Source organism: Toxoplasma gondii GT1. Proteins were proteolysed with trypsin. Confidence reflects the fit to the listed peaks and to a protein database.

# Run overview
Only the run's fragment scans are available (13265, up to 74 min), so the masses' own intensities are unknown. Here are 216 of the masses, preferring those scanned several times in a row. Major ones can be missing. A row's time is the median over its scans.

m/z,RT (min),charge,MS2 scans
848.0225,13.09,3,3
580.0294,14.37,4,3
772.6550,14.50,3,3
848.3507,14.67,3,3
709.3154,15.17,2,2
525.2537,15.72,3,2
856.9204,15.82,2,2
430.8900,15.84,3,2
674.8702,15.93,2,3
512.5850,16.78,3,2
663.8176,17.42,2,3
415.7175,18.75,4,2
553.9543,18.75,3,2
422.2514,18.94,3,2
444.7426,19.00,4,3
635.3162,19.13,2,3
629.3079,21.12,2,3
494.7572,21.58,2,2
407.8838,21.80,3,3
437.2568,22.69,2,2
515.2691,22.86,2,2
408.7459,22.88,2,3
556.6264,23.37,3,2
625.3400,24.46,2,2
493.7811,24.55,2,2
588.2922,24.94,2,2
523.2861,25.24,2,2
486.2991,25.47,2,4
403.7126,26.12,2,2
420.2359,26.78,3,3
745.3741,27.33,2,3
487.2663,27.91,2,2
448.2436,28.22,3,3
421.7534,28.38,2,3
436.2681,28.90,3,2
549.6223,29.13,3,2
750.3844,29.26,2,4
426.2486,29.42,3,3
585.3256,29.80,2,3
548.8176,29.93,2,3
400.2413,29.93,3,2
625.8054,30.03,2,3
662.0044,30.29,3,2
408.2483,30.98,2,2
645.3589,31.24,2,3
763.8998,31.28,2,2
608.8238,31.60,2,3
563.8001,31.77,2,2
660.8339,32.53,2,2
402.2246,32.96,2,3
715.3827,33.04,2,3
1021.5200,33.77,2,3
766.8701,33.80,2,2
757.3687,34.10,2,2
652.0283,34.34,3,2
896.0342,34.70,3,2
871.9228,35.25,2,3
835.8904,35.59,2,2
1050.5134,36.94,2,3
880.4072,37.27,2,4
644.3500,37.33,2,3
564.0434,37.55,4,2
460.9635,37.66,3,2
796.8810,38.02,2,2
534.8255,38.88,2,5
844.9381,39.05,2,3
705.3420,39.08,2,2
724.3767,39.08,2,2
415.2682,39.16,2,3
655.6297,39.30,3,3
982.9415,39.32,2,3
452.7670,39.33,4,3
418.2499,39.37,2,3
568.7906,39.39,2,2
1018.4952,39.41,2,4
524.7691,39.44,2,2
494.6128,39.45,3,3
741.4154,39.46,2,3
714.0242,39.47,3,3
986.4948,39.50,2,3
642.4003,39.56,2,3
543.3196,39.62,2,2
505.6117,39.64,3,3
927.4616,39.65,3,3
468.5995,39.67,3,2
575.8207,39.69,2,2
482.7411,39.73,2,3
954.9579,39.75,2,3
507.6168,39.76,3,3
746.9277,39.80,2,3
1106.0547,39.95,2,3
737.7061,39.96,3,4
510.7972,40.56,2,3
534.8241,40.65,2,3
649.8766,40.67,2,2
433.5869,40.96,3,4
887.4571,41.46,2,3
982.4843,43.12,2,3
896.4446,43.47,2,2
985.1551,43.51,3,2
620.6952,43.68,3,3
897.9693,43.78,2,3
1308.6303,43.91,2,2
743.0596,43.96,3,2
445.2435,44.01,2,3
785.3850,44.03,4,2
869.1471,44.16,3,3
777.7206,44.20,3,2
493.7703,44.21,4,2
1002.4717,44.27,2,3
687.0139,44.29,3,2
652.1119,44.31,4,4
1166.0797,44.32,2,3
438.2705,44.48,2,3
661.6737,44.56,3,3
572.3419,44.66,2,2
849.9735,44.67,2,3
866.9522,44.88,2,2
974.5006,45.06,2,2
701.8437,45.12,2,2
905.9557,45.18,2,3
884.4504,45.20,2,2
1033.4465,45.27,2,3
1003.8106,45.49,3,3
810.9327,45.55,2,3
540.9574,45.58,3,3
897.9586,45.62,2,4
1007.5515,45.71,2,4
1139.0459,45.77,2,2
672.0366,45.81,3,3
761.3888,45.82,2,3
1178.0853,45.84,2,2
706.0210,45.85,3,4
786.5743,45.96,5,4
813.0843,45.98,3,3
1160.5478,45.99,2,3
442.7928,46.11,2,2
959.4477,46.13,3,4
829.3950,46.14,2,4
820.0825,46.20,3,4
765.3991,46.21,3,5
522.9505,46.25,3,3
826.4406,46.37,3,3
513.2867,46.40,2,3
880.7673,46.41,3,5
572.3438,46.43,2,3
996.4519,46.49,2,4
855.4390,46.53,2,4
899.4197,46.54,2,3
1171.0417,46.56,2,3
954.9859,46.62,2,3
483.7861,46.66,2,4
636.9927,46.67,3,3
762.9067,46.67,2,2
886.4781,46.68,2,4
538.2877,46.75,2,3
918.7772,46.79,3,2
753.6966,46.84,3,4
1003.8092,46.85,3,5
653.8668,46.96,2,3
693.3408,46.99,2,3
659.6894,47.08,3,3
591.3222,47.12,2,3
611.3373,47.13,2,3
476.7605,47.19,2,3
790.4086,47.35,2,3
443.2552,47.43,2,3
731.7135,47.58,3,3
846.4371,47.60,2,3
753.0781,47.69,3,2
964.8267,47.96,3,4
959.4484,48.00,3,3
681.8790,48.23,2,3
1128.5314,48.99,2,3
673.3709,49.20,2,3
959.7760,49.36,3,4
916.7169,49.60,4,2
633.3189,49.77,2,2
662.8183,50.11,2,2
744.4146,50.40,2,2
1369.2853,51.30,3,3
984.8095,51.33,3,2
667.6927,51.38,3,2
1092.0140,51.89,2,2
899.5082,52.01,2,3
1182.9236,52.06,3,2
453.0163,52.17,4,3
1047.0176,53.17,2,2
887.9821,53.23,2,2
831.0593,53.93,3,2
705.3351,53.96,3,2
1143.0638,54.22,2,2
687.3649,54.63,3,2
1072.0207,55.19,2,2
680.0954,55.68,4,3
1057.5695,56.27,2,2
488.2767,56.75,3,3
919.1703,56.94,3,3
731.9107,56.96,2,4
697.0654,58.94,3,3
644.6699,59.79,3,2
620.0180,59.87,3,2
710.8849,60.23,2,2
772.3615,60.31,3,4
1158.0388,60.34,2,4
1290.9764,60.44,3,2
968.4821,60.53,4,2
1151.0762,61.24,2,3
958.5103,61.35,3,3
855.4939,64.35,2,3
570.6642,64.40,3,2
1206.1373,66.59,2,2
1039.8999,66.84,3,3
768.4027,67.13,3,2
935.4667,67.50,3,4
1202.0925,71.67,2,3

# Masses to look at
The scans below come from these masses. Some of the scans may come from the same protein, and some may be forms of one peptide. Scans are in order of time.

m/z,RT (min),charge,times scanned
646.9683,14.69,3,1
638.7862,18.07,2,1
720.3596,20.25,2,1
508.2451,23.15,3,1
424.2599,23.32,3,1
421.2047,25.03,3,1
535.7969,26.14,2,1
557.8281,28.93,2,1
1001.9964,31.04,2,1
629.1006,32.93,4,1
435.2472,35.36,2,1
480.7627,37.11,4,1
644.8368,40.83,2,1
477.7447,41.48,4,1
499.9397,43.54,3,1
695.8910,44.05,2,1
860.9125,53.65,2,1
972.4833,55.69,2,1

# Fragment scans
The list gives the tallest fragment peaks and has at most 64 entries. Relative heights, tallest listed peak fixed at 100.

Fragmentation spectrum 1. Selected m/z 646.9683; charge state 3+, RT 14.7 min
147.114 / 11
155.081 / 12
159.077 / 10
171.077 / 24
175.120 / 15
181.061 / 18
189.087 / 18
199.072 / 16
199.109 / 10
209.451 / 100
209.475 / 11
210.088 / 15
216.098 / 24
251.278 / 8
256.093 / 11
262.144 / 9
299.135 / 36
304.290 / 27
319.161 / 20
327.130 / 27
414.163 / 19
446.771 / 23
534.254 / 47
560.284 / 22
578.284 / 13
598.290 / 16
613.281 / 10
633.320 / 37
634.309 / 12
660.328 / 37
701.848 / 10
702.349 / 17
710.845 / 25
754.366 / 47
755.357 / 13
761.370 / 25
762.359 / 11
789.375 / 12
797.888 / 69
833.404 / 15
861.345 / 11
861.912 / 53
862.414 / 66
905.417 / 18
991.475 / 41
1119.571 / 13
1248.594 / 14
Peptide call: ESGASSTAEKETQVSQGDK
Assignment confidence: 0.99
From: ThiF family protein (TGGT1_311500, S7W1Y2)
Fragment ions:
147.114 / 11 y1
155.081 / 12 n/a
159.077 / 10 internal AS
171.077 / 24 n/a
175.120 / 15 n/a
181.061 / 18 n/a
189.087 / 18 a2
199.072 / 16 b2-H2O
199.109 / 10 n/a
209.451 / 100 n/a
209.475 / 11 n/a
210.088 / 15 n/a
216.098 / 24 internal SQ
251.278 / 8 n/a
256.093 / 11 b3-H2O
262.144 / 9 y2
299.135 / 36 n/a
304.290 / 27 n/a
319.161 / 20 y3
327.130 / 27 b4-H2O
414.163 / 19 b5-H2O
446.771 / 23 n/a
534.254 / 47 y5
560.284 / 22 y10(2+)
578.284 / 13 n/a
598.290 / 16 n/a
613.281 / 10 n/a
633.320 / 37 y6
634.309 / 12 n/a
660.328 / 37 y12(2+)
701.848 / 10 y13-H2O(2+)
702.349 / 17 y13-NH3(2+)
710.845 / 25 y13(2+)
754.366 / 47 y14(2+)
755.357 / 13 n/a
761.370 / 25 y7
762.359 / 11 n/a
789.375 / 12 y15-NH3(2+)
797.888 / 69 y15(2+)
833.404 / 15 y16(2+)
861.345 / 11 n/a
861.912 / 53 y17(2+)
862.414 / 66 y8
905.417 / 18 y18(2+)
991.475 / 41 y9
1119.571 / 13 y10
1248.594 / 14 y11

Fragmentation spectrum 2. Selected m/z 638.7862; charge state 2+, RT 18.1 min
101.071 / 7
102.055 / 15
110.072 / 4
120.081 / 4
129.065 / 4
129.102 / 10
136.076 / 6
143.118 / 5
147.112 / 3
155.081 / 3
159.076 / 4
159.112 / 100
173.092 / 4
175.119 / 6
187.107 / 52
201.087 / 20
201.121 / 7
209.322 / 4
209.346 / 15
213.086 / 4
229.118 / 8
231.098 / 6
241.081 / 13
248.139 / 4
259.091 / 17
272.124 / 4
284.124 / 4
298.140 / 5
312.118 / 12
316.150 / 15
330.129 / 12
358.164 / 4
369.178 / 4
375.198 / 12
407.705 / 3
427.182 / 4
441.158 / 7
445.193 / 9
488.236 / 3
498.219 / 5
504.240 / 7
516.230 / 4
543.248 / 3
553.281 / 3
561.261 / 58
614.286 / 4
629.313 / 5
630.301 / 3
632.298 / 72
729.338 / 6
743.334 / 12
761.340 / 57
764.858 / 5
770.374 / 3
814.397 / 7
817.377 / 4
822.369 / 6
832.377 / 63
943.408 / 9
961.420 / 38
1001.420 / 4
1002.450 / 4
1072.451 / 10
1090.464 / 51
Peptide call: SVEEAEAGEREA
Assignment confidence: 0.99
From: CRAL/TRIO domain-containing protein (TGGT1_203390, S7UVU5)
Fragment ions:
101.071 / 7 internal AG-CO
102.055 / 15 imm E
110.072 / 4 n/a
120.081 / 4 n/a
129.065 / 4 internal AG
129.102 / 10 n/a
136.076 / 6 n/a
143.118 / 5 n/a
147.112 / 3 n/a
155.081 / 3 n/a
159.076 / 4 n/a
159.112 / 100 a2
173.092 / 4 n/a
175.119 / 6 n/a
187.107 / 52 b2
201.087 / 20 y2-H2O
201.121 / 7 internal VE-CO
209.322 / 4 n/a
209.346 / 15 n/a
213.086 / 4 n/a
229.118 / 8 internal VE
231.098 / 6 internal EE-CO
241.081 / 13 internal EE-H2O
248.139 / 4 n/a
259.091 / 17 internal EE
272.124 / 4 internal AEA
284.124 / 4 n/a
298.140 / 5 b3-H2O
312.118 / 12 internal EEA-H2O
316.150 / 15 b3
330.129 / 12 internal EEA
358.164 / 4 n/a
369.178 / 4 n/a
375.198 / 12 y3
407.705 / 3 n/a
427.182 / 4 b4-H2O
441.158 / 7 n/a
445.193 / 9 b4
488.236 / 3 a5
498.219 / 5 b5-H2O
504.240 / 7 y4
516.230 / 4 b5
543.248 / 3 y5-H2O
553.281 / 3 n/a
561.261 / 58 y5
614.286 / 4 y6-H2O
629.313 / 5 n/a
630.301 / 3 n/a
632.298 / 72 y6
729.338 / 6 n/a
743.334 / 12 y7-H2O
761.340 / 57 y7
764.858 / 5 n/a
770.374 / 3 n/a
814.397 / 7 n/a
817.377 / 4 n/a
822.369 / 6 n/a
832.377 / 63 y8
943.408 / 9 y9-H2O
961.420 / 38 y9
1001.420 / 4 n/a
1002.450 / 4 n/a
1072.451 / 10 y10-H2O
1090.464 / 51 y10

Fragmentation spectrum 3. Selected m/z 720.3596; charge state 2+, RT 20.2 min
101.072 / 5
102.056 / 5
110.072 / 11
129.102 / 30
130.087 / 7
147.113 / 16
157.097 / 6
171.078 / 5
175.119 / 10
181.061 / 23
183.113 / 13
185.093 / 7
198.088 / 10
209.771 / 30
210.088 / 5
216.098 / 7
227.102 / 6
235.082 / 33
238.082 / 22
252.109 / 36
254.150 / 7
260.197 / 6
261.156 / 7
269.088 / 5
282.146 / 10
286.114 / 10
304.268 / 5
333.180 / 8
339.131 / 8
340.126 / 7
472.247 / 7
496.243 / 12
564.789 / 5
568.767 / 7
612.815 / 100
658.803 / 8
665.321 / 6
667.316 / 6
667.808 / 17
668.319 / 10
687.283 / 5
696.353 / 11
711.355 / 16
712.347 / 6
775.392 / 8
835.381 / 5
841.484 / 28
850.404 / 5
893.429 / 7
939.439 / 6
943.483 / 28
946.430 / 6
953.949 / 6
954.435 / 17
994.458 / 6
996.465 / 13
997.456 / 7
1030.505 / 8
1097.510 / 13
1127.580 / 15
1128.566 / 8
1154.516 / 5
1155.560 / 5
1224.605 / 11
Peptide call: QSPPSPASGAVEANK
Assignment confidence: 0.99
From: Enhancer of polycomb-like protein (TGGT1_225000, S7UWV9)
Fragment ions:
101.072 / 5 a1
102.056 / 5 imm E
110.072 / 11 n/a
129.102 / 30 y1-H2O
130.087 / 7 y1-NH3
147.113 / 16 y1
157.097 / 6 n/a
171.078 / 5 n/a
175.119 / 10 n/a
181.061 / 23 n/a
183.113 / 13 n/a
185.093 / 7 n/a
198.088 / 10 b2-H2O
209.771 / 30 n/a
210.088 / 5 n/a
216.098 / 7 b2
227.102 / 6 n/a
235.082 / 33 n/a
238.082 / 22 n/a
252.109 / 36 n/a
254.150 / 7 n/a
260.197 / 6 n/a
261.156 / 7 y2
269.088 / 5 n/a
282.146 / 10 internal SPP
286.114 / 10 n/a
304.268 / 5 n/a
333.180 / 8 n/a
339.131 / 8 n/a
340.126 / 7 n/a
472.247 / 7 y10(2+)
496.243 / 12 n/a
564.789 / 5 n/a
568.767 / 7 n/a
612.815 / 100 y13(2+)
658.803 / 8 n/a
665.321 / 6 b7
667.316 / 6 n/a
667.808 / 17 n/a
668.319 / 10 n/a
687.283 / 5 n/a
696.353 / 11 n/a
711.355 / 16 p-H2O(2+)
712.347 / 6 n/a
775.392 / 8 y8
835.381 / 5 n/a
841.484 / 28 n/a
850.404 / 5 n/a
893.429 / 7 n/a
939.439 / 6 n/a
943.483 / 28 y10
946.430 / 6 n/a
953.949 / 6 n/a
954.435 / 17 n/a
994.458 / 6 n/a
996.465 / 13 n/a
997.456 / 7 n/a
1030.505 / 8 y11
1097.510 / 13 n/a
1127.580 / 15 y12
1128.566 / 8 n/a
1154.516 / 5 n/a
1155.560 / 5 n/a
1224.605 / 11 y13

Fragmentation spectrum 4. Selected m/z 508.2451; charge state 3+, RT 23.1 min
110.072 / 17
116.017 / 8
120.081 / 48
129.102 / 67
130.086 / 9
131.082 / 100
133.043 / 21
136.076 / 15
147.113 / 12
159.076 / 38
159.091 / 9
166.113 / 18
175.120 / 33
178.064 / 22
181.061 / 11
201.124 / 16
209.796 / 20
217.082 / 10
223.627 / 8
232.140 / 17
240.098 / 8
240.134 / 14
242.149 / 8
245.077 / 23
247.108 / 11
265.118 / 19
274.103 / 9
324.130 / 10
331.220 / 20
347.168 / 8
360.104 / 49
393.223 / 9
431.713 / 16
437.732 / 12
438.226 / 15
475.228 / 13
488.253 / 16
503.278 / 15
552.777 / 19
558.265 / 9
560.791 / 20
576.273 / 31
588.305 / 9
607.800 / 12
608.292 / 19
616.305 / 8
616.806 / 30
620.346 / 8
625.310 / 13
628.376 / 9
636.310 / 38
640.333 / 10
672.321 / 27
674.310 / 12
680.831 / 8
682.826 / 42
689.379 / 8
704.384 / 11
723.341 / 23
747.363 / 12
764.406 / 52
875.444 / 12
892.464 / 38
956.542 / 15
Peptide call: SADEDIQKENAFR
Assignment confidence: 0.99
From: AtPH1 family protein (TGGT1_260370, A0A125YNF3)
Fragment ions:
110.072 / 17 n/a
116.017 / 8 n/a
120.081 / 48 imm F
129.102 / 67 n/a
130.086 / 9 n/a
131.082 / 100 a2
133.043 / 21 n/a
136.076 / 15 n/a
147.113 / 12 n/a
159.076 / 38 b2
159.091 / 9 n/a
166.113 / 18 n/a
175.120 / 33 y1
178.064 / 22 n/a
181.061 / 11 n/a
201.124 / 16 n/a
209.796 / 20 n/a
217.082 / 10 internal DE-CO
223.627 / 8 n/a
232.140 / 17 n/a
240.098 / 8 n/a
240.134 / 14 n/a
242.149 / 8 internal IQ
245.077 / 23 internal DE
247.108 / 11 n/a
265.118 / 19 n/a
274.103 / 9 b3
324.130 / 10 n/a
331.220 / 20 n/a
347.168 / 8 n/a
360.104 / 49 internal DED
393.223 / 9 y3
431.713 / 16 n/a
437.732 / 12 y7-H2O(2+)
438.226 / 15 y7-NH3(2+)
475.228 / 13 n/a
488.253 / 16 n/a
503.278 / 15 y8(2+)
552.777 / 19 n/a
558.265 / 9 n/a
560.791 / 20 y9(2+)
576.273 / 31 n/a
588.305 / 9 n/a
607.800 / 12 n/a
608.292 / 19 n/a
616.305 / 8 y10-H2O(2+)
616.806 / 30 n/a
620.346 / 8 n/a
625.310 / 13 y10(2+)
628.376 / 9 n/a
636.310 / 38 y5
640.333 / 10 n/a
672.321 / 27 n/a
674.310 / 12 y11-NH3(2+)
680.831 / 8 n/a
682.826 / 42 y11(2+)
689.379 / 8 n/a
704.384 / 11 n/a
723.341 / 23 n/a
747.363 / 12 n/a
764.406 / 52 y6
875.444 / 12 y7-NH3
892.464 / 38 y7
956.542 / 15 n/a
Another precursor seems to contribute: EYFTQDGR [z=2] - y2 232.140, y3 347.168, y4 475.228, y5 576.273, y6 723.341

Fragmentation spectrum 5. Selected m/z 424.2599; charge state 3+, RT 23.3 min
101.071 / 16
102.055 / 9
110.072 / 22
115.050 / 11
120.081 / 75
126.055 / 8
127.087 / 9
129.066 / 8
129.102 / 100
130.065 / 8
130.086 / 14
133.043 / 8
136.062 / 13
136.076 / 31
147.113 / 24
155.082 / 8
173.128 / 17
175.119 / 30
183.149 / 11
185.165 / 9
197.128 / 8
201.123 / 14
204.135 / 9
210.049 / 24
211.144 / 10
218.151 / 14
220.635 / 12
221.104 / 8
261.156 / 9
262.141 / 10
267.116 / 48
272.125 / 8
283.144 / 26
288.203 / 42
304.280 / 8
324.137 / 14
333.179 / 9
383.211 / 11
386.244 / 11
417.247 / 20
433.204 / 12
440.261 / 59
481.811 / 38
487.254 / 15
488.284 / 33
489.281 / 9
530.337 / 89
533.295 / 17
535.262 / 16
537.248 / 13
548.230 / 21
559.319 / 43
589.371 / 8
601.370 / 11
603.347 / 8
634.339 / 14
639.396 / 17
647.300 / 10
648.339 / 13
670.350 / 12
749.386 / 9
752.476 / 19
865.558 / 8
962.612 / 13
Peptide call: GGPPPLLAKPAPR
Assignment confidence: 0.99
From: CRAL/TRIO domain-containing protein (TGGT1_203390, S7UVU5)
Fragment ions:
101.071 / 16 n/a
102.055 / 9 n/a
110.072 / 22 n/a
115.050 / 11 b2
120.081 / 75 n/a
126.055 / 8 n/a
127.087 / 9 n/a
129.066 / 8 n/a
129.102 / 100 n/a
130.065 / 8 n/a
130.086 / 14 n/a
133.043 / 8 n/a
136.062 / 13 n/a
136.076 / 31 n/a
147.113 / 24 n/a
155.082 / 8 n/a
173.128 / 17 n/a
175.119 / 30 y1
183.149 / 11 n/a
185.165 / 9 n/a
197.128 / 8 n/a
201.123 / 14 n/a
204.135 / 9 n/a
210.049 / 24 n/a
211.144 / 10 n/a
218.151 / 14 n/a
220.635 / 12 y4(2+)
221.104 / 8 n/a
261.156 / 9 n/a
262.141 / 10 n/a
267.116 / 48 n/a
272.125 / 8 n/a
283.144 / 26 n/a
288.203 / 42 n/a
304.280 / 8 n/a
324.137 / 14 n/a
333.179 / 9 n/a
383.211 / 11 n/a
386.244 / 11 y11(3+)
417.247 / 20 n/a
433.204 / 12 n/a
440.261 / 59 y4
481.811 / 38 y9(2+)
487.254 / 15 n/a
488.284 / 33 n/a
489.281 / 9 n/a
530.337 / 89 y10(2+)
533.295 / 17 n/a
535.262 / 16 n/a
537.248 / 13 n/a
548.230 / 21 n/a
559.319 / 43 n/a
589.371 / 8 internal PPPLLA
601.370 / 11 n/a
603.347 / 8 n/a
634.339 / 14 n/a
639.396 / 17 y6
647.300 / 10 n/a
648.339 / 13 n/a
670.350 / 12 n/a
749.386 / 9 n/a
752.476 / 19 y7
865.558 / 8 y8
962.612 / 13 y9
Another precursor seems to contribute: KFTC[Carbamidomethyl]VTSLDAK [z=3] - y1 147.113, y2 218.151, y3 333.179, y5 533.295, b4 537.248, y6 634.339

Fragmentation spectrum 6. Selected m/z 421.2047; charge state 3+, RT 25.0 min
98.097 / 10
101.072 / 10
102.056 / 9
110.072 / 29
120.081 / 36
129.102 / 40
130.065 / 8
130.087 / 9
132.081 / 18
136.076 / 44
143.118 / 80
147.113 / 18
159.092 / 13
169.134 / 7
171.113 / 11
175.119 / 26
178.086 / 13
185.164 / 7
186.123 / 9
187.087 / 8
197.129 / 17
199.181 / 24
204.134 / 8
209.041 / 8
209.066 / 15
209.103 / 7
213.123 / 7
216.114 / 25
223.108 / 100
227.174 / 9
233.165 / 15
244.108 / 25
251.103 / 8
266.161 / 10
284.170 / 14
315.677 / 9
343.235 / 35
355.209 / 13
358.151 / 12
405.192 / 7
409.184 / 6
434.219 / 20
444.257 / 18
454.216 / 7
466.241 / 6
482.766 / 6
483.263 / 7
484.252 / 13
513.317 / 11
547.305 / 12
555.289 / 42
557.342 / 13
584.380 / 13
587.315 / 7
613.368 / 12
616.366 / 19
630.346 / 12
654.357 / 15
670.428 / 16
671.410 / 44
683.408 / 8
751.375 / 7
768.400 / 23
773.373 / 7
Peptide call: SYGWNVAEAHK
Assignment confidence: 0.99
From: CRAL/TRIO domain-containing protein (TGGT1_203390, S7UVU5)
Fragment ions:
98.097 / 10 n/a
101.072 / 10 n/a
102.056 / 9 imm E
110.072 / 29 imm H
120.081 / 36 n/a
129.102 / 40 y1-H2O
130.065 / 8 n/a
130.087 / 9 y1-NH3
132.081 / 18 n/a
136.076 / 44 imm Y
143.118 / 80 n/a
147.113 / 18 y1
159.092 / 13 imm W
169.134 / 7 n/a
171.113 / 11 n/a
175.119 / 26 n/a
178.086 / 13 n/a
185.164 / 7 n/a
186.123 / 9 n/a
187.087 / 8 n/a
197.129 / 17 n/a
199.181 / 24 n/a
204.134 / 8 n/a
209.041 / 8 n/a
209.066 / 15 n/a
209.103 / 7 n/a
213.123 / 7 n/a
216.114 / 25 n/a
223.108 / 100 a2
227.174 / 9 n/a
233.165 / 15 n/a
244.108 / 25 n/a
251.103 / 8 b2
266.161 / 10 y2-H2O
284.170 / 14 y2
315.677 / 9 n/a
343.235 / 35 n/a
355.209 / 13 y3
358.151 / 12 internal GWN
405.192 / 7 n/a
409.184 / 6 internal AEAH
434.219 / 20 n/a
444.257 / 18 n/a
454.216 / 7 n/a
466.241 / 6 y4-H2O
482.766 / 6 n/a
483.263 / 7 n/a
484.252 / 13 y4
513.317 / 11 n/a
547.305 / 12 n/a
555.289 / 42 y5
557.342 / 13 n/a
584.380 / 13 n/a
587.315 / 7 n/a
613.368 / 12 n/a
616.366 / 19 n/a
630.346 / 12 n/a
654.357 / 15 y6
670.428 / 16 n/a
671.410 / 44 n/a
683.408 / 8 n/a
751.375 / 7 y7-NH3
768.400 / 23 y7
773.373 / 7 n/a

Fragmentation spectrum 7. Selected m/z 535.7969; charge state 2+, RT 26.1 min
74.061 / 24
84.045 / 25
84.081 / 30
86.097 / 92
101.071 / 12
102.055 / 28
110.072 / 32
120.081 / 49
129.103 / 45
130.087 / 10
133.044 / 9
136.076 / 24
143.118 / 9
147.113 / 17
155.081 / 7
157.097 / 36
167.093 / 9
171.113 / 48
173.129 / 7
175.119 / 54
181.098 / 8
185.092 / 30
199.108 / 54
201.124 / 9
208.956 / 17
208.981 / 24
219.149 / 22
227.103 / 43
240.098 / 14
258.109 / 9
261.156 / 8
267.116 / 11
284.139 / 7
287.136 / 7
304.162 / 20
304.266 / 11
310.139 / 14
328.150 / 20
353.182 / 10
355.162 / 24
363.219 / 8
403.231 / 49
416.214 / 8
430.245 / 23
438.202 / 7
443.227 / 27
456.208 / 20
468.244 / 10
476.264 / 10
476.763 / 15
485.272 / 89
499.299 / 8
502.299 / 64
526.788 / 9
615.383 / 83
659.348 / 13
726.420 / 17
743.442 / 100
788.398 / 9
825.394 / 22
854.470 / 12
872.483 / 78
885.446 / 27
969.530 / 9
Peptide call: TPEQLVVER
Assignment confidence: 0.99
From: Proteasome regulatory subunit (TGGT1_269840, A0A125YUB2)
Fragment ions:
74.061 / 24 a1
84.045 / 25 imm E-H2O
84.081 / 30 n/a
86.097 / 92 imm L/I
101.071 / 12 imm Q
102.055 / 28 imm E
110.072 / 32 n/a
120.081 / 49 n/a
129.103 / 45 n/a
130.087 / 10 n/a
133.044 / 9 n/a
136.076 / 24 n/a
143.118 / 9 n/a
147.113 / 17 n/a
155.081 / 7 n/a
157.097 / 36 n/a
167.093 / 9 n/a
171.113 / 48 a2
173.129 / 7 n/a
175.119 / 54 y1
181.098 / 8 b2-H2O
185.092 / 30 n/a
199.108 / 54 b2
201.124 / 9 n/a
208.956 / 17 n/a
208.981 / 24 n/a
219.149 / 22 n/a
227.103 / 43 internal PE
240.098 / 14 internal EQ-H2O
258.109 / 9 internal EQ
261.156 / 8 n/a
267.116 / 11 n/a
284.139 / 7 n/a
287.136 / 7 y2-NH3
304.162 / 20 y2
304.266 / 11 n/a
310.139 / 14 b3-H2O
328.150 / 20 b3
353.182 / 10 n/a
355.162 / 24 internal PEQ
363.219 / 8 y6-H2O(2+)
403.231 / 49 y3
416.214 / 8 n/a
430.245 / 23 n/a
438.202 / 7 b4-H2O
443.227 / 27 n/a
456.208 / 20 b4
468.244 / 10 internal PEQL
476.264 / 10 y8-H2O(2+)
476.763 / 15 y8-NH3(2+)
485.272 / 89 y8(2+)
499.299 / 8 n/a
502.299 / 64 y4
526.788 / 9 p-H2O(2+)
615.383 / 83 y5
659.348 / 13 n/a
726.420 / 17 y6-NH3
743.442 / 100 y6
788.398 / 9 n/a
825.394 / 22 n/a
854.470 / 12 y7-H2O
872.483 / 78 y7
885.446 / 27 n/a
969.530 / 9 y8

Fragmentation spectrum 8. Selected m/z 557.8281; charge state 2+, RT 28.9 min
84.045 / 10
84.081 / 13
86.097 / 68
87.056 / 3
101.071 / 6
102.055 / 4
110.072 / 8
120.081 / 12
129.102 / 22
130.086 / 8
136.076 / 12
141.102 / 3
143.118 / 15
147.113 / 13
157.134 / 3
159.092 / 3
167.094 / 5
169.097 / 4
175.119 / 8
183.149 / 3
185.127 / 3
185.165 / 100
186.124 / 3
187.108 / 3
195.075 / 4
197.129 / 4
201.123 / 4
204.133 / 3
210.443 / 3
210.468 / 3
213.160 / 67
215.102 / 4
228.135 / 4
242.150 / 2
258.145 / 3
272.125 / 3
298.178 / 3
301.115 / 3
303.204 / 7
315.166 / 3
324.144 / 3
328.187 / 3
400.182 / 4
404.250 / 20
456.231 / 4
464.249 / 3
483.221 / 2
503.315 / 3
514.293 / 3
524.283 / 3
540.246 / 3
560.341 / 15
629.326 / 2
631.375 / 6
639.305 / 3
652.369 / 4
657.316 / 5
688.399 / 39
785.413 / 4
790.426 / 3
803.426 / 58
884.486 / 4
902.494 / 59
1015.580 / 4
Peptide call: no peptide assigned

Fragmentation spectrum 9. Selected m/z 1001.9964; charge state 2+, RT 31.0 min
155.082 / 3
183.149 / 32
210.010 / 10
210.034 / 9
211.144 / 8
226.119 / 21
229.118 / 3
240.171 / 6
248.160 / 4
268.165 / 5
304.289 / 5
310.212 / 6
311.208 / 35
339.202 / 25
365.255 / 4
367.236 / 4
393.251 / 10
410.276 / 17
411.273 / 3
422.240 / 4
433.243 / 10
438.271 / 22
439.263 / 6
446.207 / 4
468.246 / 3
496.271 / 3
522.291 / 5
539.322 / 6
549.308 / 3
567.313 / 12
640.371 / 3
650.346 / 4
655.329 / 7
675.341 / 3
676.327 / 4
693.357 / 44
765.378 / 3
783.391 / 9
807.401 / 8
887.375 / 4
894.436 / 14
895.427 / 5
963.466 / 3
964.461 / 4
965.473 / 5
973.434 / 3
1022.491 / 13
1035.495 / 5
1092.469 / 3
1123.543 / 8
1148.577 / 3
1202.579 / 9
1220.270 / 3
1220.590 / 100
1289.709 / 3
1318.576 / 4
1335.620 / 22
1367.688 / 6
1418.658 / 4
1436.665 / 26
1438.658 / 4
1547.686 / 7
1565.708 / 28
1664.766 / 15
Peptide call: AGPIVETDPTGASNPYGQTK
Assignment confidence: 0.99
From: UDP-glucose 4-epimerase (TGGT1_225880, S7UWL1)
Fragment ions:
155.082 / 3 internal GP
183.149 / 32 internal PI-CO
210.010 / 10 n/a
210.034 / 9 n/a
211.144 / 8 internal PI
226.119 / 21 b3
229.118 / 3 internal VE
240.171 / 6 n/a
248.160 / 4 y2
268.165 / 5 internal GPI
304.289 / 5 n/a
310.212 / 6 internal PIV
311.208 / 35 a4
339.202 / 25 b4
365.255 / 4 n/a
367.236 / 4 internal GPIV
393.251 / 10 n/a
410.276 / 17 a5
411.273 / 3 n/a
422.240 / 4 n/a
433.243 / 10 y4
438.271 / 22 b5
439.263 / 6 n/a
446.207 / 4 internal PYGQ
468.246 / 3 n/a
496.271 / 3 n/a
522.291 / 5 n/a
539.322 / 6 a6
549.308 / 3 b6-H2O
567.313 / 12 b6
640.371 / 3 n/a
650.346 / 4 b7-H2O
655.329 / 7 internal PIVETD
675.341 / 3 y6-H2O
676.327 / 4 y6-NH3
693.357 / 44 y6
765.378 / 3 b8-H2O
783.391 / 9 b8
807.401 / 8 y7
887.375 / 4 n/a
894.436 / 14 y8
895.427 / 5 n/a
963.466 / 3 n/a
964.461 / 4 n/a
965.473 / 5 y9
973.434 / 3 n/a
1022.491 / 13 y10
1035.495 / 5 n/a
1092.469 / 3 n/a
1123.543 / 8 y11
1148.577 / 3 n/a
1202.579 / 9 y12-H2O
1220.270 / 3 n/a
1220.590 / 100 y12
1289.709 / 3 n/a
1318.576 / 4 n/a
1335.620 / 22 y13
1367.688 / 6 n/a
1418.658 / 4 y14-H2O
1436.665 / 26 y14
1438.658 / 4 n/a
1547.686 / 7 y15-H2O
1565.708 / 28 y15
1664.766 / 15 y16

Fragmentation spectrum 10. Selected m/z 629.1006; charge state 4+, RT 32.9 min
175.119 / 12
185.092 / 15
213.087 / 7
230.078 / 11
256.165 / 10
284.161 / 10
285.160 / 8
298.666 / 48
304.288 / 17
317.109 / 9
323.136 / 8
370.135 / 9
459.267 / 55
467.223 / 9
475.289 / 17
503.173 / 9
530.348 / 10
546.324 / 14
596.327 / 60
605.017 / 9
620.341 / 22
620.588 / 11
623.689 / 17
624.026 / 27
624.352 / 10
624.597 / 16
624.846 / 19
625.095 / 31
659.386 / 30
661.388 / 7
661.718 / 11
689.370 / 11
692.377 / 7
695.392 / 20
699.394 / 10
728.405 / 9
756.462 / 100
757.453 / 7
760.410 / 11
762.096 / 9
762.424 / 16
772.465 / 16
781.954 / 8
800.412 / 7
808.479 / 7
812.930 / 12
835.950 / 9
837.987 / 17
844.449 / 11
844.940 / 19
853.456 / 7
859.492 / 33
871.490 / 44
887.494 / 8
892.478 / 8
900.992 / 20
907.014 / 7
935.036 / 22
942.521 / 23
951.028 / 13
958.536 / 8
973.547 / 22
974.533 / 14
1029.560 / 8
Peptide call: QTTSNIGHLQRPTISALVHGLNR
Assignment confidence: 0.99
From: Proteasome regulatory subunit (TGGT1_269840, A0A125YUB2)
Fragment ions:
175.119 / 12 y1
185.092 / 15 n/a
213.087 / 7 b2-NH3
230.078 / 11 n/a
256.165 / 10 n/a
284.161 / 10 n/a
285.160 / 8 n/a
298.666 / 48 y5(2+)
304.288 / 17 n/a
317.109 / 9 n/a
323.136 / 8 n/a
370.135 / 9 n/a
459.267 / 55 y4
467.223 / 9 n/a
475.289 / 17 n/a
503.173 / 9 n/a
530.348 / 10 n/a
546.324 / 14 n/a
596.327 / 60 y5
605.017 / 9 n/a
620.341 / 22 n/a
620.588 / 11 n/a
623.689 / 17 y17(3+)
624.026 / 27 y17(3+) M+1
624.352 / 10 n/a
624.597 / 16 p-H2O(4+)
624.846 / 19 p-NH3(4+)
625.095 / 31 p-NH3(4+) M+1
659.386 / 30 n/a
661.388 / 7 y18(3+)
661.718 / 11 y18(3+) M+1
689.370 / 11 n/a
692.377 / 7 n/a
695.392 / 20 y6
699.394 / 10 y19(3+)
728.405 / 9 y20(3+)
756.462 / 100 n/a
757.453 / 7 n/a
760.410 / 11 n/a
762.096 / 9 y21(3+)
762.424 / 16 y21(3+) M+1
772.465 / 16 n/a
781.954 / 8 n/a
800.412 / 7 n/a
808.479 / 7 y7
812.930 / 12 n/a
835.950 / 9 n/a
837.987 / 17 y15(2+)
844.449 / 11 b16-H2O(2+)
844.940 / 19 b16-NH3(2+)
853.456 / 7 b16(2+)
859.492 / 33 n/a
871.490 / 44 n/a
887.494 / 8 n/a
892.478 / 8 n/a
900.992 / 20 b17-H2O(2+)
907.014 / 7 n/a
935.036 / 22 y17(2+)
942.521 / 23 n/a
951.028 / 13 b18-NH3(2+)
958.536 / 8 n/a
973.547 / 22 n/a
974.533 / 14 n/a
1029.560 / 8 n/a

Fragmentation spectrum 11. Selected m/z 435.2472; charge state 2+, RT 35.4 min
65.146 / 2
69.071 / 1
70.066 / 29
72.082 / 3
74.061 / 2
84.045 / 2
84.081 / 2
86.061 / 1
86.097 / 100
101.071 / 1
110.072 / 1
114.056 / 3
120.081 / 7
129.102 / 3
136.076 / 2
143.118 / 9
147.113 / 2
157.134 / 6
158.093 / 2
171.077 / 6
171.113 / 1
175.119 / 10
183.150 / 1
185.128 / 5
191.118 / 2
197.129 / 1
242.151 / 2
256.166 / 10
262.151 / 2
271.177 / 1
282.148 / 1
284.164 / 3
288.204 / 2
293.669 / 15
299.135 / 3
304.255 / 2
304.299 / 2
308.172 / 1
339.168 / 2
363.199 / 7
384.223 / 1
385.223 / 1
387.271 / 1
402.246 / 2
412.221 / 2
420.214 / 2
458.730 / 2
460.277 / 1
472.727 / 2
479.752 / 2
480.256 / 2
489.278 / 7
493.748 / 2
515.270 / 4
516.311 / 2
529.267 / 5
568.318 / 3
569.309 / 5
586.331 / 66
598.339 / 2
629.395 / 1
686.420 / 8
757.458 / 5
Peptide call: [Acetyl]-AGLPSNLR
Assignment confidence: 0.99
From: Proteasome regulatory subunit (TGGT1_269840, A0A125YUB2)
Fragment ions:
65.146 / 2 n/a
69.071 / 1 n/a
70.066 / 29 imm P
72.082 / 3 n/a
74.061 / 2 n/a
84.045 / 2 n/a
84.081 / 2 n/a
86.061 / 1 a1
86.097 / 100 imm L/I
101.071 / 1 n/a
110.072 / 1 n/a
114.056 / 3 b1
120.081 / 7 n/a
129.102 / 3 n/a
136.076 / 2 n/a
143.118 / 9 internal GL-CO
147.113 / 2 n/a
157.134 / 6 n/a
158.093 / 2 y1-NH3
171.077 / 6 b2
171.113 / 1 internal GL
175.119 / 10 y1
183.150 / 1 n/a
185.128 / 5 n/a
191.118 / 2 n/a
197.129 / 1 n/a
242.151 / 2 n/a
256.166 / 10 a3
262.151 / 2 n/a
271.177 / 1 y2-NH3
282.148 / 1 n/a
284.164 / 3 b3
288.204 / 2 y2
293.669 / 15 y5(2+)
299.135 / 3 internal PSN
304.255 / 2 n/a
304.299 / 2 n/a
308.172 / 1 n/a
339.168 / 2 n/a
363.199 / 7 n/a
384.223 / 1 n/a
385.223 / 1 y3-NH3
387.271 / 1 n/a
402.246 / 2 y3
412.221 / 2 internal LPSN
420.214 / 2 n/a
458.730 / 2 n/a
460.277 / 1 n/a
472.727 / 2 n/a
479.752 / 2 n/a
480.256 / 2 n/a
489.278 / 7 y4
493.748 / 2 n/a
515.270 / 4 n/a
516.311 / 2 n/a
529.267 / 5 n/a
568.318 / 3 y5-H2O
569.309 / 5 y5-NH3
586.331 / 66 y5
598.339 / 2 n/a
629.395 / 1 n/a
686.420 / 8 n/a
757.458 / 5 n/a
Another precursor seems to contribute: IAGLEVLR [z=2] - b2 185.128, b3 242.151, y3 387.271, y4 516.311, y5 629.395, y6 686.420, y7 757.458

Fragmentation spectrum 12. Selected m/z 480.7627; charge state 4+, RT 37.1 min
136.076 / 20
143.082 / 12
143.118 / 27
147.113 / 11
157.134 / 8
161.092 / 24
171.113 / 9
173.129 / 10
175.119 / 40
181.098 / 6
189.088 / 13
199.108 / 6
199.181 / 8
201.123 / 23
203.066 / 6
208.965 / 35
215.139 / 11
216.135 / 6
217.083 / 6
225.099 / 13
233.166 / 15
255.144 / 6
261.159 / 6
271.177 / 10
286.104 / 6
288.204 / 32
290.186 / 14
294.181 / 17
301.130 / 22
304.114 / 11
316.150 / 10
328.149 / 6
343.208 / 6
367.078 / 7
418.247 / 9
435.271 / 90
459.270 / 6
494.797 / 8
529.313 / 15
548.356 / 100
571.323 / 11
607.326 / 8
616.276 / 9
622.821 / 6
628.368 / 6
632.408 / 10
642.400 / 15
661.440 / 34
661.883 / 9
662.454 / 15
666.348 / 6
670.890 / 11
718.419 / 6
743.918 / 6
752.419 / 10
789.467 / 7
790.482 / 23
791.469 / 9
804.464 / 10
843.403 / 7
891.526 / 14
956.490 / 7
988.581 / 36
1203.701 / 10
Peptide call: TSDIYHSKPTEILFLR
Assignment confidence: 0.99
From: AtPH1 family protein (TGGT1_260370, A0A125YNF3)
Fragment ions:
136.076 / 20 imm Y
143.082 / 12 n/a
143.118 / 27 n/a
147.113 / 11 n/a
157.134 / 8 n/a
161.092 / 24 a2
171.113 / 9 internal PT-CO
173.129 / 10 n/a
175.119 / 40 y1
181.098 / 6 internal PT-H2O
189.088 / 13 b2
199.108 / 6 internal PT
199.181 / 8 n/a
201.123 / 23 n/a
203.066 / 6 internal SD
208.965 / 35 n/a
215.139 / 11 n/a
216.135 / 6 internal SK
217.083 / 6 n/a
225.099 / 13 internal HS
233.166 / 15 internal LF-CO
255.144 / 6 n/a
261.159 / 6 internal LF
271.177 / 10 y2-NH3
286.104 / 6 b3-H2O
288.204 / 32 y2
290.186 / 14 n/a
294.181 / 17 n/a
301.130 / 22 internal YH
304.114 / 11 b3
316.150 / 10 internal SDI
328.149 / 6 internal PTE
343.208 / 6 n/a
367.078 / 7 n/a
418.247 / 9 y3-NH3
435.271 / 90 y3
459.270 / 6 n/a
494.797 / 8 y8(2+)
529.313 / 15 n/a
548.356 / 100 y4
571.323 / 11 n/a
607.326 / 8 n/a
616.276 / 9 n/a
622.821 / 6 n/a
628.368 / 6 n/a
632.408 / 10 n/a
642.400 / 15 n/a
661.440 / 34 y5
661.883 / 9 y11-H2O(2+)
662.454 / 15 n/a
666.348 / 6 n/a
670.890 / 11 y11(2+)
718.419 / 6 n/a
743.918 / 6 n/a
752.419 / 10 y12(2+)
789.467 / 7 n/a
790.482 / 23 y6
791.469 / 9 n/a
804.464 / 10 n/a
843.403 / 7 n/a
891.526 / 14 y7
956.490 / 7 n/a
988.581 / 36 y8
1203.701 / 10 y10

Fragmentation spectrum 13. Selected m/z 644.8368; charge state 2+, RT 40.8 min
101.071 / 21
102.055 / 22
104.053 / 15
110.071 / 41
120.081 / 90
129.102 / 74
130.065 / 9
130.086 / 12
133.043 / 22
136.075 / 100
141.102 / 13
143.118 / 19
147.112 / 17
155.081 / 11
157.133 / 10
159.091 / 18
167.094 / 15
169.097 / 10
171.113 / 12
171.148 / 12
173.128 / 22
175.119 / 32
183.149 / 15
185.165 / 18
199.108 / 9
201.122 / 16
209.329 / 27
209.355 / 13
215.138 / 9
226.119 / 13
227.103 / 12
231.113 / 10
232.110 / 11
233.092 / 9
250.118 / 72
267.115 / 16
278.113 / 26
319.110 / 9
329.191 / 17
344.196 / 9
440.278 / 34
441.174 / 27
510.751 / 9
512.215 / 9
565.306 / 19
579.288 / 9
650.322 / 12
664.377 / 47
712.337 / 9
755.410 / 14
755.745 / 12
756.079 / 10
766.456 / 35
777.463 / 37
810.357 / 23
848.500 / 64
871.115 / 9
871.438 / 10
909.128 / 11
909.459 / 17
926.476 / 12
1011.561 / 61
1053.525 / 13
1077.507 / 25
Peptide call: NYYAIVINYR
Assignment confidence: 0.99
From: Proteasome regulatory subunit (TGGT1_269840, A0A125YUB2)
Fragment ions:
101.071 / 21 n/a
102.055 / 22 n/a
104.053 / 15 n/a
110.071 / 41 n/a
120.081 / 90 n/a
129.102 / 74 n/a
130.065 / 9 n/a
130.086 / 12 n/a
133.043 / 22 n/a
136.075 / 100 imm Y
141.102 / 13 n/a
143.118 / 19 n/a
147.112 / 17 n/a
155.081 / 11 n/a
157.133 / 10 n/a
159.091 / 18 n/a
167.094 / 15 n/a
169.097 / 10 n/a
171.113 / 12 n/a
171.148 / 12 n/a
173.128 / 22 n/a
175.119 / 32 y1
183.149 / 15 n/a
185.165 / 18 n/a
199.108 / 9 n/a
201.122 / 16 n/a
209.329 / 27 n/a
209.355 / 13 n/a
215.138 / 9 n/a
226.119 / 13 n/a
227.103 / 12 n/a
231.113 / 10 n/a
232.110 / 11 n/a
233.092 / 9 n/a
250.118 / 72 a2
267.115 / 16 n/a
278.113 / 26 b2
319.110 / 9 n/a
329.191 / 17 n/a
344.196 / 9 n/a
440.278 / 34 n/a
441.174 / 27 b3
510.751 / 9 n/a
512.215 / 9 b4
565.306 / 19 y4
579.288 / 9 n/a
650.322 / 12 n/a
664.377 / 47 y5
712.337 / 9 n/a
755.410 / 14 n/a
755.745 / 12 n/a
756.079 / 10 n/a
766.456 / 35 n/a
777.463 / 37 y6
810.357 / 23 n/a
848.500 / 64 y7
871.115 / 9 n/a
871.438 / 10 n/a
909.128 / 11 n/a
909.459 / 17 n/a
926.476 / 12 n/a
1011.561 / 61 y8
1053.525 / 13 n/a
1077.507 / 25 n/a

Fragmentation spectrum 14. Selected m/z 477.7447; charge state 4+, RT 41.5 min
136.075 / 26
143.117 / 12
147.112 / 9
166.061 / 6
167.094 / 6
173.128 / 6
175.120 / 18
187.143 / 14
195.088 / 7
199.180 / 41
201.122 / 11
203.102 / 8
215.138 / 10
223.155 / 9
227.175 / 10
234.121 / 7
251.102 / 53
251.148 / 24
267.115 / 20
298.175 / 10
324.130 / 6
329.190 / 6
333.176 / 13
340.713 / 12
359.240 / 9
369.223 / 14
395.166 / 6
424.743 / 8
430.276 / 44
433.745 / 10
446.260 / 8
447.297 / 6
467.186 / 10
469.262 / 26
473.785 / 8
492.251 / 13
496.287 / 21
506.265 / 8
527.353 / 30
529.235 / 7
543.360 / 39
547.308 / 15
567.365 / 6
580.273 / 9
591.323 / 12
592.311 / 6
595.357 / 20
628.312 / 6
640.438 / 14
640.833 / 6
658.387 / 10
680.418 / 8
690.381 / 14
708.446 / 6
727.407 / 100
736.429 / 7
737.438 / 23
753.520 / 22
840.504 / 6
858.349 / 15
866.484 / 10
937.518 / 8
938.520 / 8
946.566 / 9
Peptide call: DYLHVDDLAEGHIAALR
Assignment confidence: 0.99
From: UDP-glucose 4-epimerase (TGGT1_225880, S7UWL1)
Fragment ions:
136.075 / 26 imm Y
143.117 / 12 n/a
147.112 / 9 n/a
166.061 / 6 n/a
167.094 / 6 n/a
173.128 / 6 n/a
175.120 / 18 y1
187.143 / 14 n/a
195.088 / 7 n/a
199.180 / 41 n/a
201.122 / 11 n/a
203.102 / 8 n/a
215.138 / 10 n/a
223.155 / 9 n/a
227.175 / 10 n/a
234.121 / 7 n/a
251.102 / 53 a2
251.148 / 24 n/a
267.115 / 20 n/a
298.175 / 10 n/a
324.130 / 6 internal EGH
329.190 / 6 n/a
333.176 / 13 n/a
340.713 / 12 y6(2+)
359.240 / 9 y3
369.223 / 14 y7(2+)
395.166 / 6 internal AEGH
424.743 / 8 y8-H2O(2+)
430.276 / 44 y4
433.745 / 10 y8(2+)
446.260 / 8 n/a
447.297 / 6 n/a
467.186 / 10 internal HVDD
469.262 / 26 y9(2+)
473.785 / 8 n/a
492.251 / 13 n/a
496.287 / 21 n/a
506.265 / 8 y14(3+)
527.353 / 30 n/a
529.235 / 7 b4
543.360 / 39 y5
547.308 / 15 n/a
567.365 / 6 n/a
580.273 / 9 n/a
591.323 / 12 n/a
592.311 / 6 n/a
595.357 / 20 n/a
628.312 / 6 b5
640.438 / 14 n/a
640.833 / 6 y12(2+)
658.387 / 10 n/a
680.418 / 8 y6
690.381 / 14 n/a
708.446 / 6 n/a
727.407 / 100 n/a
736.429 / 7 n/a
737.438 / 23 y7
753.520 / 22 n/a
840.504 / 6 n/a
858.349 / 15 n/a
866.484 / 10 y8
937.518 / 8 y9
938.520 / 8 y9 M+1
946.566 / 9 n/a

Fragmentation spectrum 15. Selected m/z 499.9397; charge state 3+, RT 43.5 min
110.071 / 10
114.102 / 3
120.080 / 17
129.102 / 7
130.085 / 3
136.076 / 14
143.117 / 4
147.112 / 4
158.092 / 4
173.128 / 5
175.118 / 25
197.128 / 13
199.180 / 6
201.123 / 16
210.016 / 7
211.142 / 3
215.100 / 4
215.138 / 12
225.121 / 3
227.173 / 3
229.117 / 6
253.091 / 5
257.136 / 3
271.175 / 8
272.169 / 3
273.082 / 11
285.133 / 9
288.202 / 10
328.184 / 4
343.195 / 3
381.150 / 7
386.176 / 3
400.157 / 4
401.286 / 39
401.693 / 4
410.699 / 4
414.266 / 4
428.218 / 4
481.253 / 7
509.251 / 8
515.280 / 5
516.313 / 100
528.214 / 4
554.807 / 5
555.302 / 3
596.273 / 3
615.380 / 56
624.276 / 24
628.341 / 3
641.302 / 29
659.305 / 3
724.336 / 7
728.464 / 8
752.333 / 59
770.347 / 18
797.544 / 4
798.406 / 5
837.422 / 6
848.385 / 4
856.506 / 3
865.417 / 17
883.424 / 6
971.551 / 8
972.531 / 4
Peptide call: ELFHDQIVDLLR
Assignment confidence: 0.99
From: ThiF family protein (TGGT1_311500, S7W1Y2)
Fragment ions:
110.071 / 10 imm H
114.102 / 3 n/a
120.080 / 17 imm F
129.102 / 7 n/a
130.085 / 3 n/a
136.076 / 14 n/a
143.117 / 4 n/a
147.112 / 4 n/a
158.092 / 4 y1-NH3
173.128 / 5 n/a
175.118 / 25 y1
197.128 / 13 n/a
199.180 / 6 internal LL-CO
201.123 / 16 internal DL-CO
210.016 / 7 n/a
211.142 / 3 n/a
215.100 / 4 internal VD
215.138 / 12 a2
225.121 / 3 b2-H2O
227.173 / 3 internal LL
229.117 / 6 internal DL
253.091 / 5 internal HD
257.136 / 3 n/a
271.175 / 8 y2-NH3
272.169 / 3 n/a
273.082 / 11 n/a
285.133 / 9 internal FH
288.202 / 10 y2
328.184 / 4 internal IVD
343.195 / 3 n/a
381.150 / 7 internal HDQ
386.176 / 3 n/a
400.157 / 4 internal FHD
401.286 / 39 y3
401.693 / 4 n/a
410.699 / 4 n/a
414.266 / 4 n/a
428.218 / 4 n/a
481.253 / 7 n/a
509.251 / 8 b4-H2O
515.280 / 5 n/a
516.313 / 100 y4
528.214 / 4 n/a
554.807 / 5 y9(2+)
555.302 / 3 n/a
596.273 / 3 n/a
615.380 / 56 y5
624.276 / 24 b5-H2O
628.341 / 3 y10(2+)
641.302 / 29 n/a
659.305 / 3 n/a
724.336 / 7 n/a
728.464 / 8 y6
752.333 / 59 b6-H2O
770.347 / 18 b6
797.544 / 4 n/a
798.406 / 5 n/a
837.422 / 6 n/a
848.385 / 4 n/a
856.506 / 3 n/a
865.417 / 17 b7-H2O
883.424 / 6 b7
971.551 / 8 y8
972.531 / 4 n/a

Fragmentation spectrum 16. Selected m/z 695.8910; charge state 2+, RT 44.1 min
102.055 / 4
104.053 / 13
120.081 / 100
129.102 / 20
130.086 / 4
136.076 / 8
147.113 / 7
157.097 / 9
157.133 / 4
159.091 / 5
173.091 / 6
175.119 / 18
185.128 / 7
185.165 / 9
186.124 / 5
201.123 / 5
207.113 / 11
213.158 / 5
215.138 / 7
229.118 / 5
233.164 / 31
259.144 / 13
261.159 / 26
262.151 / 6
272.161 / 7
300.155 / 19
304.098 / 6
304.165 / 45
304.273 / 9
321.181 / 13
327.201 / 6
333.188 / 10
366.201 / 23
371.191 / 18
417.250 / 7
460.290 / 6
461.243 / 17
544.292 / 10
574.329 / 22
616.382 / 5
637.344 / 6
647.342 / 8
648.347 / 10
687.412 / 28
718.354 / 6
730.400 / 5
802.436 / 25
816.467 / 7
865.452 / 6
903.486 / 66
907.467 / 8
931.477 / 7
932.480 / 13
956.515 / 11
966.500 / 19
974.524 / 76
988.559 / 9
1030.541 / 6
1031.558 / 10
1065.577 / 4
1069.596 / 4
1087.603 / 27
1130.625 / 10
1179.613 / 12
Peptide call: GVFLATDILQASR
Assignment confidence: 0.99
From: Uncharacterized protein (TGGT1_314480, S7W2A2)
Fragment ions:
102.055 / 4 n/a
104.053 / 13 n/a
120.081 / 100 imm F
129.102 / 20 a2
130.086 / 4 n/a
136.076 / 8 n/a
147.113 / 7 n/a
157.097 / 9 b2
157.133 / 4 internal LA-CO
159.091 / 5 n/a
173.091 / 6 internal AT
175.119 / 18 y1
185.128 / 7 internal LA
185.165 / 9 n/a
186.124 / 5 n/a
201.123 / 5 internal DI-CO
207.113 / 11 n/a
213.158 / 5 n/a
215.138 / 7 n/a
229.118 / 5 internal DI
233.164 / 31 internal FL-CO
259.144 / 13 n/a
261.159 / 26 internal FL
262.151 / 6 y2
272.161 / 7 n/a
300.155 / 19 n/a
304.098 / 6 n/a
304.165 / 45 b3
304.273 / 9 n/a
321.181 / 13 n/a
327.201 / 6 n/a
333.188 / 10 y3
366.201 / 23 n/a
371.191 / 18 n/a
417.250 / 7 b4
460.290 / 6 n/a
461.243 / 17 y4
544.292 / 10 n/a
574.329 / 22 y5
616.382 / 5 n/a
637.344 / 6 n/a
647.342 / 8 n/a
648.347 / 10 n/a
687.412 / 28 y6
718.354 / 6 n/a
730.400 / 5 n/a
802.436 / 25 y7
816.467 / 7 n/a
865.452 / 6 n/a
903.486 / 66 y8
907.467 / 8 n/a
931.477 / 7 n/a
932.480 / 13 n/a
956.515 / 11 y9-H2O
966.500 / 19 n/a
974.524 / 76 y9
988.559 / 9 n/a
1030.541 / 6 n/a
1031.558 / 10 n/a
1065.577 / 4 n/a
1069.596 / 4 y10-H2O
1087.603 / 27 y10
1130.625 / 10 n/a
1179.613 / 12 n/a

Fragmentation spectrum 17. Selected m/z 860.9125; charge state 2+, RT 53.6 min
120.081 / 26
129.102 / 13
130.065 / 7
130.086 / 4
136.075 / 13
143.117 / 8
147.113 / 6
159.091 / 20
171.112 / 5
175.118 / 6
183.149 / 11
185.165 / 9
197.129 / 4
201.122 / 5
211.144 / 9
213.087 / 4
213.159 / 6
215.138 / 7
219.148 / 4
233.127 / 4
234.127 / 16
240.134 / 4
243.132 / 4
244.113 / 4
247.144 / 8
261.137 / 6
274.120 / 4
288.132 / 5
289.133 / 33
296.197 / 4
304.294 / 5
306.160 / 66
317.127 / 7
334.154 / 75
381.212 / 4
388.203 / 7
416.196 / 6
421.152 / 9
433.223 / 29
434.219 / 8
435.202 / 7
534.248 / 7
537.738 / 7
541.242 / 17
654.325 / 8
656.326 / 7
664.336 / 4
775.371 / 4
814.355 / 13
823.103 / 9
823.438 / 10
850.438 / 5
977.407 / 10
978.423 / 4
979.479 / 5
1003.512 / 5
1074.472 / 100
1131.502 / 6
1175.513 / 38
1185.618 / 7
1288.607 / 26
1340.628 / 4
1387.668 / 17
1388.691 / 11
Peptide call: WFVLTPYC[Carbamidomethyl]LC[Carbamidomethyl]SFK
Assignment confidence: 0.99
From: AtPH1 family protein (TGGT1_260370, A0A125YNF3)
Fragment ions:
120.081 / 26 imm F
129.102 / 13 y1-H2O
130.065 / 7 n/a
130.086 / 4 y1-NH3
136.075 / 13 imm Y
143.117 / 8 n/a
147.113 / 6 y1
159.091 / 20 imm W
171.112 / 5 n/a
175.118 / 6 n/a
183.149 / 11 n/a
185.165 / 9 internal VL-CO
197.129 / 4 internal LT-H2O
201.122 / 5 n/a
211.144 / 9 n/a
213.087 / 4 n/a
213.159 / 6 internal VL
215.138 / 7 internal LT
219.148 / 4 internal FV-CO
233.127 / 4 n/a
234.127 / 16 n/a
240.134 / 4 n/a
243.132 / 4 n/a
244.113 / 4 n/a
247.144 / 8 internal FV
261.137 / 6 n/a
274.120 / 4 internal C[Carbamidomethyl]L
288.132 / 5 n/a
289.133 / 33 n/a
296.197 / 4 n/a
304.294 / 5 n/a
306.160 / 66 a2
317.127 / 7 n/a
334.154 / 75 b2
381.212 / 4 y3
388.203 / 7 n/a
416.196 / 6 n/a
421.152 / 9 internal PYC[Carbamidomethyl]
433.223 / 29 b3
434.219 / 8 n/a
435.202 / 7 n/a
534.248 / 7 n/a
537.738 / 7 y8(2+)
541.242 / 17 y4
654.325 / 8 y5
656.326 / 7 n/a
664.336 / 4 n/a
775.371 / 4 n/a
814.355 / 13 y6
823.103 / 9 n/a
823.438 / 10 n/a
850.438 / 5 n/a
977.407 / 10 y7
978.423 / 4 n/a
979.479 / 5 n/a
1003.512 / 5 n/a
1074.472 / 100 y8
1131.502 / 6 n/a
1175.513 / 38 y9
1185.618 / 7 n/a
1288.607 / 26 y10
1340.628 / 4 n/a
1387.668 / 17 y11
1388.691 / 11 n/a

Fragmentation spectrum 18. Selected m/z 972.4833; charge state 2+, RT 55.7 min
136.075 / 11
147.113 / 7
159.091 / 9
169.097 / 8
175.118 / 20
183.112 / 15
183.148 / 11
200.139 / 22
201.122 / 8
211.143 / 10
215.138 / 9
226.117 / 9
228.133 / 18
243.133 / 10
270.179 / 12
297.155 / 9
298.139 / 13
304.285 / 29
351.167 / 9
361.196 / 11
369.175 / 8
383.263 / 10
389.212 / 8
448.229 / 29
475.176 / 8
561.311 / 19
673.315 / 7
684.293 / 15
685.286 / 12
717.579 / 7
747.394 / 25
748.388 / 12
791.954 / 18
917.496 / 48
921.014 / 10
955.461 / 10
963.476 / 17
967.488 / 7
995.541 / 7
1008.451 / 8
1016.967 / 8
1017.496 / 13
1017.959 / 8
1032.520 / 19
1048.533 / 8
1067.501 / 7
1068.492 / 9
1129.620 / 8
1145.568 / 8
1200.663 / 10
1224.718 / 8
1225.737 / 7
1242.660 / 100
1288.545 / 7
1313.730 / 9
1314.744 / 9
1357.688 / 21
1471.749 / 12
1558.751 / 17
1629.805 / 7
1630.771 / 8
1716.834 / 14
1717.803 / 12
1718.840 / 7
Peptide call: QVSASNDPLDGLWLSWR
Assignment confidence: 0.99
From: GYF domain-containing protein (TGGT1_217010, S7W0V5)
Fragment ions:
136.075 / 11 n/a
147.113 / 7 n/a
159.091 / 9 imm W
169.097 / 8 n/a
175.118 / 20 y1
183.112 / 15 internal LS-H2O
183.148 / 11 internal PL-CO
200.139 / 22 a2
201.122 / 8 internal LS
211.143 / 10 internal PL
215.138 / 9 n/a
226.117 / 9 n/a
228.133 / 18 b2
243.133 / 10 n/a
270.179 / 12 n/a
297.155 / 9 b3-H2O
298.139 / 13 b3-NH3
304.285 / 29 n/a
351.167 / 9 n/a
361.196 / 11 y2
369.175 / 8 b4-NH3
383.263 / 10 n/a
389.212 / 8 n/a
448.229 / 29 y3
475.176 / 8 n/a
561.311 / 19 y4
673.315 / 7 n/a
684.293 / 15 b7-H2O
685.286 / 12 b7-NH3
717.579 / 7 n/a
747.394 / 25 y5
748.388 / 12 n/a
791.954 / 18 n/a
917.496 / 48 y7
921.014 / 10 n/a
955.461 / 10 n/a
963.476 / 17 p-H2O(2+)
967.488 / 7 n/a
995.541 / 7 n/a
1008.451 / 8 n/a
1016.967 / 8 n/a
1017.496 / 13 n/a
1017.959 / 8 n/a
1032.520 / 19 y8
1048.533 / 8 n/a
1067.501 / 7 n/a
1068.492 / 9 n/a
1129.620 / 8 n/a
1145.568 / 8 n/a
1200.663 / 10 n/a
1224.718 / 8 n/a
1225.737 / 7 n/a
1242.660 / 100 y10
1288.545 / 7 n/a
1313.730 / 9 n/a
1314.744 / 9 n/a
1357.688 / 21 y11
1471.749 / 12 y12
1558.751 / 17 y13
1629.805 / 7 y14
1630.771 / 8 n/a
1716.834 / 14 y15
1717.803 / 12 n/a
1718.840 / 7 n/a

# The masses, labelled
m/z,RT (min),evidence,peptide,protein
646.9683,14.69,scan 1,ESGASSTAEKETQVSQGDK,ThiF family protein (S7W1Y2)
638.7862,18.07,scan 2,SVEEAEAGEREA,CRAL/TRIO domain-containing protein (S7UVU5)
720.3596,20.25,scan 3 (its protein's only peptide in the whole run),QSPPSPASGAVEANK,Enhancer of polycomb-like protein (S7UWV9) (rests on one peptide)
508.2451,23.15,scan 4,SADEDIQKENAFR,AtPH1 family protein (A0A125YNF3)
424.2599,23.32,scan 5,GGPPPLLAKPAPR,CRAL/TRIO domain-containing protein (S7UVU5)
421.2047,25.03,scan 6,SYGWNVAEAHK,CRAL/TRIO domain-containing protein (S7UVU5)
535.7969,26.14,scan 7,TPEQLVVER,Proteasome regulatory subunit (A0A125YUB2)
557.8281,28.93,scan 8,unknown,-
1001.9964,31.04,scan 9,AGPIVETDPTGASNPYGQTK,UDP-glucose 4-epimerase (S7UWL1)
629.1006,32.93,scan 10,QTTSNIGHLQRPTISALVHGLNR,Proteasome regulatory subunit (A0A125YUB2)
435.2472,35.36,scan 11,[Acetyl]-AGLPSNLR,Proteasome regulatory subunit (A0A125YUB2)
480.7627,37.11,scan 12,TSDIYHSKPTEILFLR,AtPH1 family protein (A0A125YNF3)
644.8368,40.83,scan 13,NYYAIVINYR,Proteasome regulatory subunit (A0A125YUB2)
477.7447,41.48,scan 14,DYLHVDDLAEGHIAALR,UDP-glucose 4-epimerase (S7UWL1)
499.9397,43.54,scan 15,ELFHDQIVDLLR,ThiF family protein (S7W1Y2)
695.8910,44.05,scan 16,GVFLATDILQASR,Uncharacterized protein (S7W2A2)
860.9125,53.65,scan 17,WFVLTPYC[Carbamidomethyl]LC[Carbamidomethyl]SFK,AtPH1 family protein (A0A125YNF3)
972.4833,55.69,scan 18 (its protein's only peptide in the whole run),QVSASNDPLDGLWLSWR,GYF domain-containing protein (S7W0V5) (rests on one peptide)

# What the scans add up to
- Scans 1 and 15: 2 peptides of ThiF family protein (TGGT1_311500, S7W1Y2). These scans cover residues 353-364 and 727-745 of its 845 residues.
- Scans 2, 5 and 6: 3 peptides of CRAL/TRIO domain-containing protein (TGGT1_203390, S7UVU5). These scans cover residues 77-89, 204-214 and 445-456 of its 456 residues.
- Scans 4, 12 and 17: 3 peptides of AtPH1 family protein (TGGT1_260370, A0A125YNF3). These scans cover residues 38-66 and 73-85 of its 130 residues.
- Scans 7, 10, 11 and 13: 4 peptides of Proteasome regulatory subunit (TGGT1_269840, A0A125YUB2). These scans cover residues 2-9, 181-213 and 271-279 of its 314 residues.
- Scans 9 and 14: 2 peptides of UDP-glucose 4-epimerase (TGGT1_225880, S7UWL1). These scans cover residues 154-173 and 251-267 of its 362 residues.